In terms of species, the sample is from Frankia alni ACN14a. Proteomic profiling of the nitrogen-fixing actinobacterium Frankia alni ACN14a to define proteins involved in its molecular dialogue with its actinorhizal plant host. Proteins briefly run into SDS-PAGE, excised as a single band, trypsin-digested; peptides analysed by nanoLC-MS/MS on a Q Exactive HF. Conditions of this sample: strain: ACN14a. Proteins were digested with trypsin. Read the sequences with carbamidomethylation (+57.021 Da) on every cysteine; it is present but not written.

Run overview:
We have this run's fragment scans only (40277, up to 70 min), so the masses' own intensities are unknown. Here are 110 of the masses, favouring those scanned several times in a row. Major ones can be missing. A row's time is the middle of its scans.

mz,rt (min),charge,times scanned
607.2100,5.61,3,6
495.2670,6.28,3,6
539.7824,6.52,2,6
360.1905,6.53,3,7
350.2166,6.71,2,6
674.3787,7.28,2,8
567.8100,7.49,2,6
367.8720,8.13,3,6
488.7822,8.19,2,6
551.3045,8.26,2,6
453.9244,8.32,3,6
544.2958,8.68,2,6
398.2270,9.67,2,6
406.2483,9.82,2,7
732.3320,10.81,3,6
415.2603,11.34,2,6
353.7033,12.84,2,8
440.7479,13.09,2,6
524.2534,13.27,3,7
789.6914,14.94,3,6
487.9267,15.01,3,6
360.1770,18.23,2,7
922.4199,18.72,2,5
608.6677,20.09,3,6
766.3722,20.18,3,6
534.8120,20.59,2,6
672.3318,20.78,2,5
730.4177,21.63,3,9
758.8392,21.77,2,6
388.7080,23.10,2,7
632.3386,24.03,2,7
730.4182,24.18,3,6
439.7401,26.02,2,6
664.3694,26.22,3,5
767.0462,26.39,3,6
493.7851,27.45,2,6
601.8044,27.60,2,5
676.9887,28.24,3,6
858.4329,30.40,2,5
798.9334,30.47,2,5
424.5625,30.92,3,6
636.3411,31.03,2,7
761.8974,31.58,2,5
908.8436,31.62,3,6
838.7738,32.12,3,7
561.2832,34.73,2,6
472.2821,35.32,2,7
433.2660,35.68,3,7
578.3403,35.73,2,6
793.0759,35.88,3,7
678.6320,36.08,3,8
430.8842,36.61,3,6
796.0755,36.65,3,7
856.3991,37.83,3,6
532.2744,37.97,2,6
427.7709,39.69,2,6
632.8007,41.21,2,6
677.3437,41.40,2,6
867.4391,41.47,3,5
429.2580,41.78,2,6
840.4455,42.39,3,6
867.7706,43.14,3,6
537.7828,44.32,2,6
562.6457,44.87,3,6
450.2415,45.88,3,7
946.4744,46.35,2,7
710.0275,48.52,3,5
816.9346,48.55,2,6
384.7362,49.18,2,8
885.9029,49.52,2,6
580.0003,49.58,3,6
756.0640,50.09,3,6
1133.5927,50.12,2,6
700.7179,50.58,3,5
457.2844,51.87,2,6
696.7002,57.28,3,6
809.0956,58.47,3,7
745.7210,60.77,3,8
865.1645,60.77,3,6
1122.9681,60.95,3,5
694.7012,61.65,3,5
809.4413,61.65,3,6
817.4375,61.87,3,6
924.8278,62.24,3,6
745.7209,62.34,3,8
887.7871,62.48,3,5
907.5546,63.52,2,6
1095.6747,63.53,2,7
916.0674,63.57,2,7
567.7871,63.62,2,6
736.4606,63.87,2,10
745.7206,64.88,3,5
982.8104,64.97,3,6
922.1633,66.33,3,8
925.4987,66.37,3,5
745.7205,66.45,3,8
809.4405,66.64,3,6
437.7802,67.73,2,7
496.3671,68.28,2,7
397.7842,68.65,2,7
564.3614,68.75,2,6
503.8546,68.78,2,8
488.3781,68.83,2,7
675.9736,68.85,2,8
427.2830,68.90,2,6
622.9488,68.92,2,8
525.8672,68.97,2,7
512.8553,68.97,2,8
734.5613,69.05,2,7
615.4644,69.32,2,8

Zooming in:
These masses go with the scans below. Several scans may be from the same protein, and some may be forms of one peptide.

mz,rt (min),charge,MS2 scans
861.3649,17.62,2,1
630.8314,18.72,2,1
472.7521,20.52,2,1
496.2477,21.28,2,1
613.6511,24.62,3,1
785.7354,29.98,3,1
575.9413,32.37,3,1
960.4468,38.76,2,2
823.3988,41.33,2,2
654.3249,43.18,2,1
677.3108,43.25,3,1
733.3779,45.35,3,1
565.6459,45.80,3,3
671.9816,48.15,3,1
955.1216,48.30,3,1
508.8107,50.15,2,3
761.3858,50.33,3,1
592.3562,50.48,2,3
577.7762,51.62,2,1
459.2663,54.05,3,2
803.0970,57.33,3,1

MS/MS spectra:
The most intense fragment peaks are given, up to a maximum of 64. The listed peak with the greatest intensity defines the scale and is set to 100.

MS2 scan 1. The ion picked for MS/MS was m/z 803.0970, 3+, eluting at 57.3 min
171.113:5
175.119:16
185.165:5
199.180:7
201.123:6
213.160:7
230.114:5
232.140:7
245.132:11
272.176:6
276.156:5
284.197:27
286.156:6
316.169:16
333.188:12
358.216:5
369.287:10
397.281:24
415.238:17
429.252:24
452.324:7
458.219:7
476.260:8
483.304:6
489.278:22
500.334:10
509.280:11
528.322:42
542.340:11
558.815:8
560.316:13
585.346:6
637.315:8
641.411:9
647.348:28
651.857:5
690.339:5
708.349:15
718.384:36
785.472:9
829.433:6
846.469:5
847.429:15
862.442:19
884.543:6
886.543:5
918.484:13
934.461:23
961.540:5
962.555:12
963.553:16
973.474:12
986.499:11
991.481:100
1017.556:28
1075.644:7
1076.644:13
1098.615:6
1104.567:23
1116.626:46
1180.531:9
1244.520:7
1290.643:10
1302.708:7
Ranked matches:
  MTPGHIAPLVVWLGSEASAGVTGR isolated at M+1 (99%)
Peak identities:
175.119 y1 +R
232.140 y2 +G
333.188 y3 +T
489.278 y5 +GV
560.316 y6 +A
647.348 y7 +S
718.384 y8 +A
847.429 y9 +E
934.461 y10 +S
991.481 y11 +G
1104.567 y12 +L
1290.643 y13 +W
637.315 b6
708.349 b7 +A
918.484 b9 +PL
1017.556 b10 +V
509.280 b10^2
1116.626 b11 +V
558.815 b11^2
1302.708 b12 +W
651.857 b12^2
973.474 y11-18
690.339 b7-18
1098.615 b11-18
171.113 int LG
185.165 int LV-28
201.123 int VT
213.160 int LV
230.114 int ASA
286.156 int VW
476.260 int PGHIA

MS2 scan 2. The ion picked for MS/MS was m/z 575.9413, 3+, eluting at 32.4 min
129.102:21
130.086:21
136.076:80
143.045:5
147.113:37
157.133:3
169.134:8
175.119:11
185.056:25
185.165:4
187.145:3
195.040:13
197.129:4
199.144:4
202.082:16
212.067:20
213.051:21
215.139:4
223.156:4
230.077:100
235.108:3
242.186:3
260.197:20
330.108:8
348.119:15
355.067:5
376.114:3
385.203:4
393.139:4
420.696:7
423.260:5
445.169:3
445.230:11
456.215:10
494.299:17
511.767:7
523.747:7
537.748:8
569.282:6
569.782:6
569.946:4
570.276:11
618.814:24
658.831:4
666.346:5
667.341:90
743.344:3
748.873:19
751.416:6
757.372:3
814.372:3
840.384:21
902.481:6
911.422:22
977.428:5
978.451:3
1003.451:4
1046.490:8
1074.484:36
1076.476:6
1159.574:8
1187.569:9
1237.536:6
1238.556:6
Ranked matches:
  DNYPVDREAGDAYIK (99%)
Peak identities:
147.113 y1 +K
260.197 y2 +I
423.260 y3 +Y
494.299 y4 +A
666.346 y6 +GD
511.767 y9^2 +REA
569.282 y10^2 +D
618.814 y11^2 +V
667.341 y12^2 +P
445.230 y12^3
748.873 y13^2 +Y
230.077 b2 +DN
393.139 b3 +Y
129.102 y1-18
130.086 y1-17
242.186 y2-18
658.831 y12-17^2
212.067 b2-18
213.051 b2-17
376.114 b3-17
202.082 a2
169.134 int PV-28
197.129 int PV
235.108 int AY
136.076 imm(Y)
569.782 y10^2 M+1

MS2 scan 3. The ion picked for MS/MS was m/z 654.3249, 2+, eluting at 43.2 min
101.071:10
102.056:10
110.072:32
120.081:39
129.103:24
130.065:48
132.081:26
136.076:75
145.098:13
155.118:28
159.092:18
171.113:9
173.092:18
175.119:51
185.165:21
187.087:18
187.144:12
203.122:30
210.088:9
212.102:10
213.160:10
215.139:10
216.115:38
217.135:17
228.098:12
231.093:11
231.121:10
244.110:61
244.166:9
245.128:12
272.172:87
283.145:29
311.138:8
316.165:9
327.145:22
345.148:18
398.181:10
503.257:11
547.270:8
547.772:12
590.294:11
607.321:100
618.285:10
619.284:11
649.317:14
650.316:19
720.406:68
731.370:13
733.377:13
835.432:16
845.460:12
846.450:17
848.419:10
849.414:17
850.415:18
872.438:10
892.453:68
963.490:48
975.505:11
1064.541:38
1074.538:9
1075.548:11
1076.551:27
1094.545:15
Ranked matches:
  GWTAGDIPAYTR (99%)
Peak identities:
175.119 y1 +R
607.321 y5
720.406 y6 +I
835.432 y7 +D
892.453 y8 +G
963.490 y9 +A
1064.541 y10 +T
244.110 b2 +GW
590.294 y5-17
327.145 b3-18
398.181 b4-18
216.115 a2
145.098 int TA-28
173.092 int TA
136.076 imm(Y)
159.092 imm(W)

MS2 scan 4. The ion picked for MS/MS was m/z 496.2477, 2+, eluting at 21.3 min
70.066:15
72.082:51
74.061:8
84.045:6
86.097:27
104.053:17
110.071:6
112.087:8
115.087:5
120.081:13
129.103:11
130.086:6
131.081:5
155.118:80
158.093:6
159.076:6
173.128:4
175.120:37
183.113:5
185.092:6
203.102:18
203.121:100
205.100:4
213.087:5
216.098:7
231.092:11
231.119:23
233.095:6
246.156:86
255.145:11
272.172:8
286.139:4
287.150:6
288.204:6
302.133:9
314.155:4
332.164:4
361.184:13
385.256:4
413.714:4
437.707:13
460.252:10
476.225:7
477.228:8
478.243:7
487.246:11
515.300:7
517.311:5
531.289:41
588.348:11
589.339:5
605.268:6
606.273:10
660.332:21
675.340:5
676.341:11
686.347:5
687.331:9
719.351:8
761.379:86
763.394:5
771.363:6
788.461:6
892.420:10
Ranked matches:
  VMTEAVDAR (99%)
Peak identities:
175.120 y1 +R
246.156 y2 +A
361.184 y3 +D
460.252 y4 +V
531.289 y5 +A
660.332 y6 +E
761.379 y7 +T
892.420 y8 +M
231.119 b2 +VM
332.164 b3 +T
158.093 y1-17
437.707 y8-18^2
314.155 b3-18
203.121 a2
487.246 prec-18^2
205.100 int MT-28
233.095 int MT
286.139 int AVD
302.133 int TEA
72.082 imm(V)
74.061 imm(T)
84.045 imm(E-18)
104.053 imm(M)
112.087 imm(R-17)
Likely interfering peptide: FRGDEIPR [z=2] - y2 272.172, y3 385.256, b4 476.225, b5 605.268, y6 686.347

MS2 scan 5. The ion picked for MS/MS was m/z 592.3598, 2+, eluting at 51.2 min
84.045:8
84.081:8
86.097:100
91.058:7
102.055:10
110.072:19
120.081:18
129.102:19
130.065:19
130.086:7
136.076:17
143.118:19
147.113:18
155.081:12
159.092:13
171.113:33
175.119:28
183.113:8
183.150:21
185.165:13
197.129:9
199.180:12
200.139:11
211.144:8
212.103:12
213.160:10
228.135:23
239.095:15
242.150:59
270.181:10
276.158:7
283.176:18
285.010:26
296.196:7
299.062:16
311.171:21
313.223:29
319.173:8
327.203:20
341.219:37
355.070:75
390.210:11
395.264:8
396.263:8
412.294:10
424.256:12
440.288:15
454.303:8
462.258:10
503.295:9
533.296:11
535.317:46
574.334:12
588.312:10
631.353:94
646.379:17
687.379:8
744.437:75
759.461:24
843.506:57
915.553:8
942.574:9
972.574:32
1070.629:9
Ranked matches:
  LGAVVLGALASGR (99%)
Peak identities:
175.119 y1 +R
319.173 y3 +SG
390.210 y4 +A
503.295 y5 +L
574.334 y6 +A
631.353 y7 +G
744.437 y8 +L
843.506 y9 +V
942.574 y10 +V
1070.629 y12 +GA
171.113 b2 +LG
242.150 b3 +A
341.219 b4 +V
440.288 b5 +V
143.118 a2
313.223 a4
412.294 a5
185.165 int VL-28
213.160 int VL
228.135 int GAV
270.181 int AVV
327.203 int GAVV
86.097 imm(L/I)
Likely interfering peptide: LPGGVLLASVEK [z=2] - y1 147.113, b2 211.144, y2 276.158, b5 424.256, y4 462.258, y5 533.296, y6 646.379, y7 759.461, y9 915.553, y10 972.574

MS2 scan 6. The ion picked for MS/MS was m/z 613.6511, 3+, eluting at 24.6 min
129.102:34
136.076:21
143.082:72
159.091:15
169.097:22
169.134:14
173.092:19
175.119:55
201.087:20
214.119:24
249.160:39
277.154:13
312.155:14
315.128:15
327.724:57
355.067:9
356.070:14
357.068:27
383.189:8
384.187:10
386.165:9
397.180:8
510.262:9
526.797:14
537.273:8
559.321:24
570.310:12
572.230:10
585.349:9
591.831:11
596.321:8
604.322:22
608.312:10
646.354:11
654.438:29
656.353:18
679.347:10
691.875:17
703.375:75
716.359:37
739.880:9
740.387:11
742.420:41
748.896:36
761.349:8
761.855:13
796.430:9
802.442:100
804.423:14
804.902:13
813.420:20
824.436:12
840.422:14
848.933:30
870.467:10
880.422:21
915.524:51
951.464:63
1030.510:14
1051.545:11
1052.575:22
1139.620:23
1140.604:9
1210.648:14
Ranked matches:
  AAAENATASHIVGSPSTVR (99%)
Peak identities:
175.119 y1 +R
559.321 y5
646.354 y6 +S
703.375 y7 +G
802.442 y8 +V
915.524 y9 +I
1052.575 y10 +H
526.797 y10^2
1139.620 y11 +S
570.310 y11^2
1210.648 y12 +A
656.353 y13^2 +T
691.875 y14^2 +A
748.896 y15^2 +N
813.420 y16^2 +E
848.933 y17^2 +A
143.082 b2 +AA
214.119 b3 +A
739.880 y15-18^2
740.387 y15-17^2
804.902 y16-17^2
840.422 y17-17^2
173.092 int AT
201.087 int AE
315.128 int AEN
386.165 int AAEN
397.180 int TASH

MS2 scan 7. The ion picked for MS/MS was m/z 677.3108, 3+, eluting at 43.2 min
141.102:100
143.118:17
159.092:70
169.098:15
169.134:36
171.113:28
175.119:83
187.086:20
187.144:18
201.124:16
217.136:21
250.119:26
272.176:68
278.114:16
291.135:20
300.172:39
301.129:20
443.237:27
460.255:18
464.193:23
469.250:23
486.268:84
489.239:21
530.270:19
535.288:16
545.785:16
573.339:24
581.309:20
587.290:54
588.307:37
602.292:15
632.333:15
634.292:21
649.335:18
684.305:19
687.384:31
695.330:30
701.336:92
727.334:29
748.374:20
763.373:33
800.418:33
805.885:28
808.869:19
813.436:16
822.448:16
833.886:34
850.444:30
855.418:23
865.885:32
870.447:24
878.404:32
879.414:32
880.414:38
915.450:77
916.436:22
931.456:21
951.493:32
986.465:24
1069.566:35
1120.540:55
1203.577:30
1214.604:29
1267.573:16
Ranked matches:
  IWNYWM[+15.9949]GGKDNYPVDR (99%)
Peak identities:
175.119 y1 +R
486.268 y4 +PVD
649.335 y5 +Y
763.373 y6 +N
878.404 y7 +D
1120.540 y10 +GGK
727.334 y12^2 +WM[+15.9949]
808.869 y13^2 +Y
865.885 y14^2 +N
300.172 b2 +IW
1267.573 b10
634.292 b10^2
1203.577 y11-64
695.330 y12-64^2
833.886 y14-64^2
272.176 a2
464.193 int WNY
159.092 imm(W)
879.414 y7 M+1

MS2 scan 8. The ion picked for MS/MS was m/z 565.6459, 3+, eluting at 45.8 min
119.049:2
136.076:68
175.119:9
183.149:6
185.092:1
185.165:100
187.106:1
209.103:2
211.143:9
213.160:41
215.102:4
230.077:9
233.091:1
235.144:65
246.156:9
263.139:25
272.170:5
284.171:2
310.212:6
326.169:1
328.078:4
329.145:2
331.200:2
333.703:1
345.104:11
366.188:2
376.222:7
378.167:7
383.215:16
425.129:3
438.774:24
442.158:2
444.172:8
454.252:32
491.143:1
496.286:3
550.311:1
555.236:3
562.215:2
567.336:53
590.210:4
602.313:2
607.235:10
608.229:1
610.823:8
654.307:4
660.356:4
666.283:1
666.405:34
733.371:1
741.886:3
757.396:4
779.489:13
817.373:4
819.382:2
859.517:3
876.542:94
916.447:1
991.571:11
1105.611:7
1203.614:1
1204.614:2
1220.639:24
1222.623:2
Ranked matches:
  IVYVDNDPLVLAHAR (99%)
Peak identities:
175.119 y1 +R
246.156 y2 +A
383.215 y3 +H
454.252 y4 +A
567.336 y5 +L
284.171 y5^2
666.405 y6 +V
333.703 y6^2
779.489 y7 +L
876.542 y8 +P
438.774 y8^2
991.571 y9 +D
496.286 y9^2
1105.611 y10 +N
1220.639 y11 +D
610.823 y11^2
660.356 y12^2 +V
741.886 y13^2 +Y
213.160 b2 +IV
376.222 b3 +Y
819.382 b7
916.447 b8 +P
366.188 y3-17
550.311 y5-17
859.517 y8-17
1203.614 y11-17
602.313 y11-17^2
733.371 y13-17^2
185.165 a2
183.149 int PL-28
187.106 int VD-28
209.103 int AH
211.143 int PL
215.102 int VD
230.077 int DN
235.144 int VY-28
263.139 int VY
310.212 int PLV
326.169 int DPL
329.145 int VDN
345.104 int DND
378.167 int YVD
442.158 int DNDP
444.172 int VDND
136.076 imm(Y)
1204.614 y11-17 M+1

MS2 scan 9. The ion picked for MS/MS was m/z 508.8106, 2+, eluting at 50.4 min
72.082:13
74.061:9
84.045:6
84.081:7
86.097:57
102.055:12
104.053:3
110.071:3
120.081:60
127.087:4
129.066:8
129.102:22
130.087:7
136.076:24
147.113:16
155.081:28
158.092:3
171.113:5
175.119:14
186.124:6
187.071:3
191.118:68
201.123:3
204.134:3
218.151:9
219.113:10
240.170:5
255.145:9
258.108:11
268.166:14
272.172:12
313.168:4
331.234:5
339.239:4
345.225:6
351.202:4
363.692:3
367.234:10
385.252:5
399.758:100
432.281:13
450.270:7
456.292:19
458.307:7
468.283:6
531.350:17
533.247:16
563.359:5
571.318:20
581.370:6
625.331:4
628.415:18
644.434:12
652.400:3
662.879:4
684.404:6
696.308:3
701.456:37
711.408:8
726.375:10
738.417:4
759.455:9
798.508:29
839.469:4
Ranked matches:
  AFPGIVTLAK (99%)
Peak identities:
147.113 y1 +K
218.151 y2 +A
331.234 y3 +L
432.281 y4 +T
531.350 y5 +V
644.434 y6 +I
701.456 y7 +G
798.508 y8 +P
399.758 y8^2
219.113 b2 +AF
129.102 y1-18
130.087 y1-17
201.123 y2-17
191.118 a2
127.087 int PG-28
155.081 int PG
171.113 int GI
268.166 int PGI
367.234 int PGIV
468.283 int PGIVT
581.370 int PGIVTL
72.082 imm(V)
74.061 imm(T)
84.081 imm(K-17)
86.097 imm(L/I)
120.081 imm(F)

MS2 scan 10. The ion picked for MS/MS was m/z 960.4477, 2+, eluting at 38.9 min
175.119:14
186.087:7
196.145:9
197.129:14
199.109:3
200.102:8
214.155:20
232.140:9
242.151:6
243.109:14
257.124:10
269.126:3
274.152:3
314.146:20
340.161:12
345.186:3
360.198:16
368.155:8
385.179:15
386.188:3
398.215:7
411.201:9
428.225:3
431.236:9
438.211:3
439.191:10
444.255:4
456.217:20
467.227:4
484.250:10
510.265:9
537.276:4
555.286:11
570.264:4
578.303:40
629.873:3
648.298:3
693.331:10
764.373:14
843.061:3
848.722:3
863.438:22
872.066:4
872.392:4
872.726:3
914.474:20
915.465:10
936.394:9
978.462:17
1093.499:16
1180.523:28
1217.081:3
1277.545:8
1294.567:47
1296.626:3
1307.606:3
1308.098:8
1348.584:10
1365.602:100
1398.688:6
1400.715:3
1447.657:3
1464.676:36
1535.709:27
Ranked matches:
  AAGGQAVANSDDVADFAGAGR (99%)
Peak identities:
175.119 y1 +R
232.140 y2 +G
360.198 y4 +GA
431.236 y5 +A
578.303 y6 +F
693.331 y7 +D
764.373 y8 +A
863.438 y9 +V
978.462 y10 +D
1093.499 y11 +D
1180.523 y12 +S
1294.567 y13 +N
1365.602 y14 +A
1464.676 y15 +V
1535.709 y16 +A
200.102 b3 +AAG
257.124 b4 +G
385.179 b5 +Q
456.217 b6 +A
555.286 b7 +V
1277.545 y13-17
1348.584 y14-17
1447.657 y15-17
368.155 b5-17
438.211 b6-18
439.191 b6-17
537.276 b7-18
428.225 a6
186.087 int GQ
242.151 int AVA
243.109 int GGQ
314.146 int AGGQ

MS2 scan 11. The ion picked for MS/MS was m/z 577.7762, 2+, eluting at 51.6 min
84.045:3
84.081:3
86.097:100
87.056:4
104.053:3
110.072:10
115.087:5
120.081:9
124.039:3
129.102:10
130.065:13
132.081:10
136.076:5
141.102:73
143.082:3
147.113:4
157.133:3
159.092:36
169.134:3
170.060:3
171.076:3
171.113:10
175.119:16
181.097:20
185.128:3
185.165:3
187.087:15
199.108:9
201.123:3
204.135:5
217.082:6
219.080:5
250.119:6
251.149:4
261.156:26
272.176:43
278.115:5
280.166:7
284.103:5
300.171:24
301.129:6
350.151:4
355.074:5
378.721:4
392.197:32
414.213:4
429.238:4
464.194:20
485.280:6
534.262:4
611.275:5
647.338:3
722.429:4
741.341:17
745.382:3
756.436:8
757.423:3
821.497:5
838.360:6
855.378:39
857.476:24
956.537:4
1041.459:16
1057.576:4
Ranked matches:
  IWNYWMGGK (99%)
Peak identities:
147.113 y1 +K
204.135 y2 +G
261.156 y3 +G
392.197 y4 +M
741.341 y6 +YW
855.378 y7 +N
1041.459 y8 +W
300.171 b2 +IW
414.213 b3 +N
129.102 y1-18
838.360 y7-17
272.176 a2
250.119 int NY-28
278.115 int NY
301.129 int WN
350.151 int YW
464.194 int WNY
84.081 imm(K-17)
86.097 imm(L/I)
87.056 imm(N)
104.053 imm(M)
136.076 imm(Y)
159.092 imm(W)

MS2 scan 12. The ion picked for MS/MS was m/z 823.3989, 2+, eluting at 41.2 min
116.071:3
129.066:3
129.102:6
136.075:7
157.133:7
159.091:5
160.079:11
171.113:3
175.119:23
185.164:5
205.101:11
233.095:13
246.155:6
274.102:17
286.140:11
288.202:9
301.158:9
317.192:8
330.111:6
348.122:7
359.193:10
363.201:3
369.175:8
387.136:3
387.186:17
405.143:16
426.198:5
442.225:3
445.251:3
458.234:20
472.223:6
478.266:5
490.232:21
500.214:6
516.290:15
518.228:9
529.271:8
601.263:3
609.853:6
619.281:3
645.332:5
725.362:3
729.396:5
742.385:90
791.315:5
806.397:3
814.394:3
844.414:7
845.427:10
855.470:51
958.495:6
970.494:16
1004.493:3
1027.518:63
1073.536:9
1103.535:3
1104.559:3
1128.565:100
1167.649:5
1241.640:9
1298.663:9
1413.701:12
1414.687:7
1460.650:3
Ranked matches:
  MTDGLTGDLPEAQAAR (99%)
Peak identities:
175.119 y1 +R
246.155 y2 +A
317.192 y3 +A
445.251 y4 +Q
516.290 y5 +A
645.332 y6 +E
742.385 y7 +P
855.470 y8 +L
970.494 y9 +D
1027.518 y10 +G
1128.565 y11 +T
1241.640 y12 +L
1298.663 y13 +G
1413.701 y14 +D
233.095 b2 +MT
348.122 b3 +D
405.143 b4 +G
518.228 b5 +L
619.281 b6 +T
791.315 b8 +GD
725.362 y7-17
330.111 b3-18
387.136 b4-18
500.214 b5-18
601.263 b6-18
205.101 a2
490.232 a5
814.394 prec-18^2
171.113 int GL
274.102 int TDG
286.140 int DGL
387.186 int TDGL
426.198 int PEAQ

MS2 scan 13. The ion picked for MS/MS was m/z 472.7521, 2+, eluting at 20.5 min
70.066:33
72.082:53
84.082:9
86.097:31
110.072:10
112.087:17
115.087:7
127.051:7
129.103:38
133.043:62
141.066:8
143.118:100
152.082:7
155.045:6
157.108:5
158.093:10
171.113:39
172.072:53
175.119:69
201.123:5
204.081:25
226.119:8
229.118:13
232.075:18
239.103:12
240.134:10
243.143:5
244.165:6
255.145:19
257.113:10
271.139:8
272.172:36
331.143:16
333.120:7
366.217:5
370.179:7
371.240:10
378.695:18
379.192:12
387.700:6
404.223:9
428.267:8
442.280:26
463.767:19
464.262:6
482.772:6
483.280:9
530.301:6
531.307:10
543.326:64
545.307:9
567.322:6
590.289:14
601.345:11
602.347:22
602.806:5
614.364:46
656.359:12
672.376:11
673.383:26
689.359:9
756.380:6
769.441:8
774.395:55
Ranked matches:
  AVCATAVPR (99%)
Peak identities:
175.119 y1 +R
272.172 y2 +P
371.240 y3 +V
442.280 y4 +A
543.326 y5 +T
614.364 y6 +A
774.395 y7 +C
387.700 y7^2
171.113 b2 +AV
331.143 b3 +C
157.108 y1-18
158.093 y1-17
255.145 y2-17
756.380 y7-18
378.695 y7-18^2
143.118 a2
204.081 int CA-28
232.075 int CA
70.066 imm(P)
72.082 imm(V)
112.087 imm(R-17)
133.043 imm(C(cam))

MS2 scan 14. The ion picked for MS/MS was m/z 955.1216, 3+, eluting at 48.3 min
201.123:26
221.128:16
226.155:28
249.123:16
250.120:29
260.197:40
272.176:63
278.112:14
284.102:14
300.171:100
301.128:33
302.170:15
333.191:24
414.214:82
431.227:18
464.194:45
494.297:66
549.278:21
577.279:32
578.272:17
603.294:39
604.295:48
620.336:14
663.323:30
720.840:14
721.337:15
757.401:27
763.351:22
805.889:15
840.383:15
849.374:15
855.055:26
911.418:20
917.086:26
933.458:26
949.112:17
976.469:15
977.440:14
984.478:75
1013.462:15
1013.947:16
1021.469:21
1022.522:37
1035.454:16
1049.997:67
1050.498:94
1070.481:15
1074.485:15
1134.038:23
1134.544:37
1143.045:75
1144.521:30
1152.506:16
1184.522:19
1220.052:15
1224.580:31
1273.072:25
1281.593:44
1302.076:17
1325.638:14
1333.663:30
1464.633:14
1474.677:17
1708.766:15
Ranked matches:
  IWNYWMGGKDNYPVDREAGDAYIK isolated at M+2 (90%)
Peak identities:
260.197 y2 +IK
494.297 y4 +AY
1022.522 y9
1333.663 y12 +PVD
805.889 y14^2 +NY
984.478 y18^2
1049.997 y19^2 +M
1143.045 y20^2 +W
1224.580 y21^2 +Y
1281.593 y22^2 +N
300.171 b2 +IW
414.214 b3 +N
577.279 b4 +Y
763.351 b5 +W
1184.522 b20^2
1220.052 b21^2 +A
1708.766 y15-17
1134.038 y20-18^2
1134.544 y20-17^2
1273.072 y22-17^2
911.418 b15-18^2
272.176 a2
549.278 a4
250.120 int NY-28
278.112 int NY
301.128 int WN
464.194 int WNY
1050.498 y19^2 M+1

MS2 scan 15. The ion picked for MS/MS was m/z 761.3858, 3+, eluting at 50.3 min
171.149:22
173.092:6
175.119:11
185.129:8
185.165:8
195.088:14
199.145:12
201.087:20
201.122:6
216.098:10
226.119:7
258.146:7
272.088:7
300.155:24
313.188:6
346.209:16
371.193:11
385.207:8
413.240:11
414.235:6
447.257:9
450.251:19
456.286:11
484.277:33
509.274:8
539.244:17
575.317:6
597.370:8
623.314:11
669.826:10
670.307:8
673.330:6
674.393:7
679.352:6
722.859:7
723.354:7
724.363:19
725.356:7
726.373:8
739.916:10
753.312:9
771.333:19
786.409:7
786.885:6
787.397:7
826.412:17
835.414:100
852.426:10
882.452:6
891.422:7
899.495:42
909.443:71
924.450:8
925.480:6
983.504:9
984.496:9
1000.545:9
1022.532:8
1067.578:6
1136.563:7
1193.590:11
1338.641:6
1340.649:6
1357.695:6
Ranked matches:
  VVNTSSPSGLFGNIGQTNYGAAK (99%)
Peak identities:
346.209 y4
509.274 y5 +Y
623.314 y6 +N
724.363 y7 +T
852.426 y8 +Q
909.443 y9 +G
1022.532 y10 +I
1136.563 y11 +N
1193.590 y12 +G
1340.649 y13 +F
199.145 b2 +VV
313.188 b3 +N
414.235 b4 +T
201.122 y2-17
891.422 y9-18
882.452 y18-18^2
171.149 a2
258.146 int SGL

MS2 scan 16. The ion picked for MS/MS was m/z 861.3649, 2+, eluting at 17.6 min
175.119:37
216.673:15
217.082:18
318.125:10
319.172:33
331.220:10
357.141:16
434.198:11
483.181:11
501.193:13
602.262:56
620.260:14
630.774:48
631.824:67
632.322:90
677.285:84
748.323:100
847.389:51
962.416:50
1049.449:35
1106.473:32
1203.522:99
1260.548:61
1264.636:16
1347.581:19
Ranked matches:
  TDTGSGPGSDVAGGEDSGR (99%)
Peak identities:
175.119 y1 +R
319.172 y3 +SG
434.198 y4 +D
620.260 y6 +GE
677.285 y7 +G
748.323 y8 +A
847.389 y9 +V
962.416 y10 +D
1049.449 y11 +S
1106.473 y12 +G
1203.522 y13 +P
602.262 y13^2
1260.548 y14 +G
630.774 y14^2
1347.581 y15 +S
217.082 b2 +TD
318.125 b3 +T
357.141 b4-18
501.193 b6-18

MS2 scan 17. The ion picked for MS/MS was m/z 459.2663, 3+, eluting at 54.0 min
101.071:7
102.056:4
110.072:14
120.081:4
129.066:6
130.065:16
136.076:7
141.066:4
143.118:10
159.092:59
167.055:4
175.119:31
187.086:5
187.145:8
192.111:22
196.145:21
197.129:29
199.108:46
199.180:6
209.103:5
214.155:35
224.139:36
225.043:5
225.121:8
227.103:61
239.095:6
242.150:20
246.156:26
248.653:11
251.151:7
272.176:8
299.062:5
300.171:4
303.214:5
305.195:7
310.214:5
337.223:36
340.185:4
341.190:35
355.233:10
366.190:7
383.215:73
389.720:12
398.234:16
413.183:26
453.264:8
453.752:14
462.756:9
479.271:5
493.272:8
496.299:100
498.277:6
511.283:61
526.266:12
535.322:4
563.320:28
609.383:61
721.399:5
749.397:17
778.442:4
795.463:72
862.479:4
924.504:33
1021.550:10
Ranked matches: unassigned

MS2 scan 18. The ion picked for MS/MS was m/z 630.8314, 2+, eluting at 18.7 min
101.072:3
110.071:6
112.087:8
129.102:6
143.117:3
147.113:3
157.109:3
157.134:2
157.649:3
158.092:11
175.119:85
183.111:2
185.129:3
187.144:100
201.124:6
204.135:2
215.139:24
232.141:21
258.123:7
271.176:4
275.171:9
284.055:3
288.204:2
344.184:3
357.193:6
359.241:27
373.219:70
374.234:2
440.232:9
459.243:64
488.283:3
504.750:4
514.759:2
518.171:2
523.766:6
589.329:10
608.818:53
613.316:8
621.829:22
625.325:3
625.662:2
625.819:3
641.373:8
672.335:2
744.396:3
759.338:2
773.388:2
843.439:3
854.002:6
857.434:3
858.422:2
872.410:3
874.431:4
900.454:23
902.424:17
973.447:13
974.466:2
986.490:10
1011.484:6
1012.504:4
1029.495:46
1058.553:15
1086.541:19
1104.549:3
Ranked matches: unknown

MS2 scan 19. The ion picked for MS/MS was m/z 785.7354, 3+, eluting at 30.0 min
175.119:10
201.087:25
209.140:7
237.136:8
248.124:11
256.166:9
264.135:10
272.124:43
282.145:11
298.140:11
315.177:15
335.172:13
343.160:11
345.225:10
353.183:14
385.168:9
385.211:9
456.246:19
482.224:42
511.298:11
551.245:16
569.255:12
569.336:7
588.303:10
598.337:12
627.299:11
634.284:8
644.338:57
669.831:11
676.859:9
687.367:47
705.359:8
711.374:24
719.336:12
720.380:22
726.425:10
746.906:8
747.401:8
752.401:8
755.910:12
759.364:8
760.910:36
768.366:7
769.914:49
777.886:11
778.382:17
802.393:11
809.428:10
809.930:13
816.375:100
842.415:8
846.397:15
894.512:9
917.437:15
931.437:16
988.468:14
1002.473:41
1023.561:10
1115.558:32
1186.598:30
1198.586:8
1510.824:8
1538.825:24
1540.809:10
Ranked matches: no peptide assigned

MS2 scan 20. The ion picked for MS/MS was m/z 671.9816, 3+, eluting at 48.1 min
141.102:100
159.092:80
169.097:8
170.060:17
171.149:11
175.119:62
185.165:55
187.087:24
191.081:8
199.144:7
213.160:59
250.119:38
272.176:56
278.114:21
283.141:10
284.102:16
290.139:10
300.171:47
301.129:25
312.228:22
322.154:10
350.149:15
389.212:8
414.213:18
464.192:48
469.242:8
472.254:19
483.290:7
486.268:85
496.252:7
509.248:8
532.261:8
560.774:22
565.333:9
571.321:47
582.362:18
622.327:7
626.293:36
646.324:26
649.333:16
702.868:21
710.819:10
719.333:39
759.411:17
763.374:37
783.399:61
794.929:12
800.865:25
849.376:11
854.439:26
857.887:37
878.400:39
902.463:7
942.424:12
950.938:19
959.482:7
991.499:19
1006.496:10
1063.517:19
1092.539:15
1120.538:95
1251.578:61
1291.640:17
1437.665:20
Against scan 7, this peptide measures about 15.99 Da lighter. The peaks in common include scan 7's b2, y1, y4, y5, y6, y7 and y10. Shifted by that mass, divided by the ion's charge: scan 7's y12^2 to 719.333, y13^2 to 800.865, y14^2 to 857.887.
Ranked matches:
  IWNYWMGGKDNYPVDR (99%)
Peak identities:
175.119 y1 +R
389.212 y3 +VD
486.268 y4 +P
649.333 y5 +Y
763.374 y6 +N
878.400 y7 +D
1006.496 y8 +K
1063.517 y9 +G
532.261 y9^2
1120.538 y10 +G
560.774 y10^2
1437.665 y12 +WM
719.333 y12^2
800.865 y13^2 +Y
857.887 y14^2 +N
300.171 b2 +IW
414.213 b3 +N
469.242 y4-17
710.819 y12-17^2
849.376 y14-17^2
272.176 a2
250.119 int NY-28
278.114 int NY
301.129 int WN
322.154 int YW-28
350.149 int YW
464.192 int WNY
159.092 imm(W)

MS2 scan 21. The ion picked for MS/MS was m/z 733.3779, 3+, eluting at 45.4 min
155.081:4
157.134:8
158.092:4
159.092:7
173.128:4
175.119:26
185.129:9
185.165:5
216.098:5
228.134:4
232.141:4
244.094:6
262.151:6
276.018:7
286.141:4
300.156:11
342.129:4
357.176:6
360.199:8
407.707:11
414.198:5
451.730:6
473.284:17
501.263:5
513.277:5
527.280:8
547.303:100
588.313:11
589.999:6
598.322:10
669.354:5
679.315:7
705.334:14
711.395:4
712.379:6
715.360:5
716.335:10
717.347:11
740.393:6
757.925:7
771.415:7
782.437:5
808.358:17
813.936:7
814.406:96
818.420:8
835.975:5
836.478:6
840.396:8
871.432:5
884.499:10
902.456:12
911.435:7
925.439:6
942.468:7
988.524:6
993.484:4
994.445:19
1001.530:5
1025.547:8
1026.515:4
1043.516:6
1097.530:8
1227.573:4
Ranked matches:
  LADAGVALAATSNTQPEDLGAGR (90%)
Peak identities:
175.119 y1 +R
232.141 y2 +G
360.199 y4 +GA
473.284 y5 +L
588.313 y6 +D
717.347 y7 +E
814.406 y8 +P
407.707 y8^2
942.468 y9 +Q
1043.516 y10 +T
185.129 b2 +LA
300.156 b3 +D
527.280 b6 +AGV
598.322 b7 +A
711.395 b8 +L
782.437 b9 +A
158.092 y1-17
286.141 y6-17^2
925.439 y9-17
1227.573 y12-17
157.134 a2
216.098 int NT
228.134 int AGV
244.094 int DAG
342.129 int PED
357.176 int DLGA

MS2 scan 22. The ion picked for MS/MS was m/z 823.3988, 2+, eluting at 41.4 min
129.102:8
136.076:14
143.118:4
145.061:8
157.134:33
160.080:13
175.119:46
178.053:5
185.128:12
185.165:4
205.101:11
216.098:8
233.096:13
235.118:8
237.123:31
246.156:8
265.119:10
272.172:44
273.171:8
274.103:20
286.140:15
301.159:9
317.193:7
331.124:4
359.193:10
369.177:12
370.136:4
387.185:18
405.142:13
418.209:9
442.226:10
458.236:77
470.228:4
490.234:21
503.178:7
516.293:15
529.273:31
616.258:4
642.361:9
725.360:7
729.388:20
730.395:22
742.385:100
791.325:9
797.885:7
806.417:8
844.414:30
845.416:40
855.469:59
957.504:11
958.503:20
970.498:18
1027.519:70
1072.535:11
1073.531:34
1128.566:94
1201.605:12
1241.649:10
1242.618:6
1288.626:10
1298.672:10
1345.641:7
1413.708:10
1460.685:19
The same precursor as scan 12 and at about the same time. The peaks in common include scan 12's y7, y8, y9, y10, y11, y12, y13 and y14.
Ranked matches:
  MTDGLTGDLPEAQAAR (99%)
Peak identities:
175.119 y1 +R
246.156 y2 +A
317.193 y3 +A
516.293 y5 +AQ
742.385 y7 +PE
855.469 y8 +L
970.498 y9 +D
1027.519 y10 +G
1128.566 y11 +T
1241.649 y12 +L
1298.672 y13 +G
1413.708 y14 +D
233.096 b2 +MT
405.142 b4 +DG
791.325 b8
725.360 y7-17
205.101 a2
274.103 int TDG
286.140 int DGL
387.185 int TDGL
Likely interfering peptide: ALDGSQDIDSLAPGER [z=2] - b2 185.128, y4 458.236, y5 529.273, y6 642.361, y7 729.388, y8 844.414, y9 957.504, y10 1072.535

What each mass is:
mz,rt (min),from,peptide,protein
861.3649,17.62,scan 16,TDTGSGPGSDVAGGEDSGR,Monooxygenase with luciferase-like ATPase activity (Q0RSP8)
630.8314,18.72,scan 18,unknown,-
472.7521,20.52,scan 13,AVCATAVPR,AB hydrolase-1 domain-containing protein (Q0RS07)
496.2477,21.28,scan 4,VMTEAVDAR,AB hydrolase-1 domain-containing protein (Q0RS07)
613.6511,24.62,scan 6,AAAENATASHIVGSPSTVR,Monooxygenase with luciferase-like ATPase activity (Q0RSP8)
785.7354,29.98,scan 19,unknown,-
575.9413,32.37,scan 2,DNYPVDREAGDAYIK,S-adenosyl methyltransferase (Q0REL7)
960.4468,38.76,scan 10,AAGGQAVANSDDVADFAGAGR,Oxidoreductase (Q0RJ75)
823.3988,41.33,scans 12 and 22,MTDGLTGDLPEAQAAR,Oxidoreductase (Q0RJ75)
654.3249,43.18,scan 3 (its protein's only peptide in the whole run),GWTAGDIPAYTR,Acetyltransferase protein (Q0RFR1) (rests on one peptide)
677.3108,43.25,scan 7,IWNYWM[+15.9949]GGKDNYPVDR,S-adenosyl methyltransferase (Q0REL7)
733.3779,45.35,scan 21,LADAGVALAATSNTQPEDLGAGR,ATP/GTP-binding integral membrane protein (Q0RNX3)
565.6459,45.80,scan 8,IVYVDNDPLVLAHAR,S-adenosyl methyltransferase (Q0REL7)
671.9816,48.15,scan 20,IWNYWMGGKDNYPVDR,S-adenosyl methyltransferase (Q0REL7)
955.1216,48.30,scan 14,IWNYWMGGKDNYPVDREAGDAYIK isolated at M+2,S-adenosyl methyltransferase (Q0REL7)
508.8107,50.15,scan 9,AFPGIVTLAK,S-adenosyl methyltransferase (Q0REL7)
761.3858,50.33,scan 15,VVNTSSPSGLFGNIGQTNYGAAK,Oxidoreductase (Q0RJ75)
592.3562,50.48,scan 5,LGAVVLGALASGR,AB hydrolase-1 domain-containing protein (Q0RS07)
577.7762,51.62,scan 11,IWNYWMGGK,S-adenosyl methyltransferase (Q0REL7)
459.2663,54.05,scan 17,unknown,-
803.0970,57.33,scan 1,MTPGHIAPLVVWLGSEASAGVTGR isolated at M+1,Oxidoreductase (Q0RJ75)

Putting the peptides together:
- Scans 1, 10, 12, 15 and 22: 4 peptides of Oxidoreductase (FRAAL3794, Q0RJ75). These scans cover residues 62-82, 153-175 and 207-246 of its 308 residues.
- Scans 2, 7, 8, 9, 11, 14 and 20: 6 peptides of S-adenosyl methyltransferase (FRAAL5458, Q0REL7). These scans cover residues 16-49 and 97-111 of its 259 residues.
- Scans 4, 5 and 13: 3 peptides of AB hydrolase-1 domain-containing protein (FRAAL0993, Q0RS07). These scans cover residues 147-159, 167-175 and 270-278 of its 278 residues.
- Scans 6 and 16: 2 peptides of Monooxygenase with luciferase-like ATPase activity (FRAAL0739, Q0RSP8). These scans cover residues 2-20 and 307-325 of its 392 residues.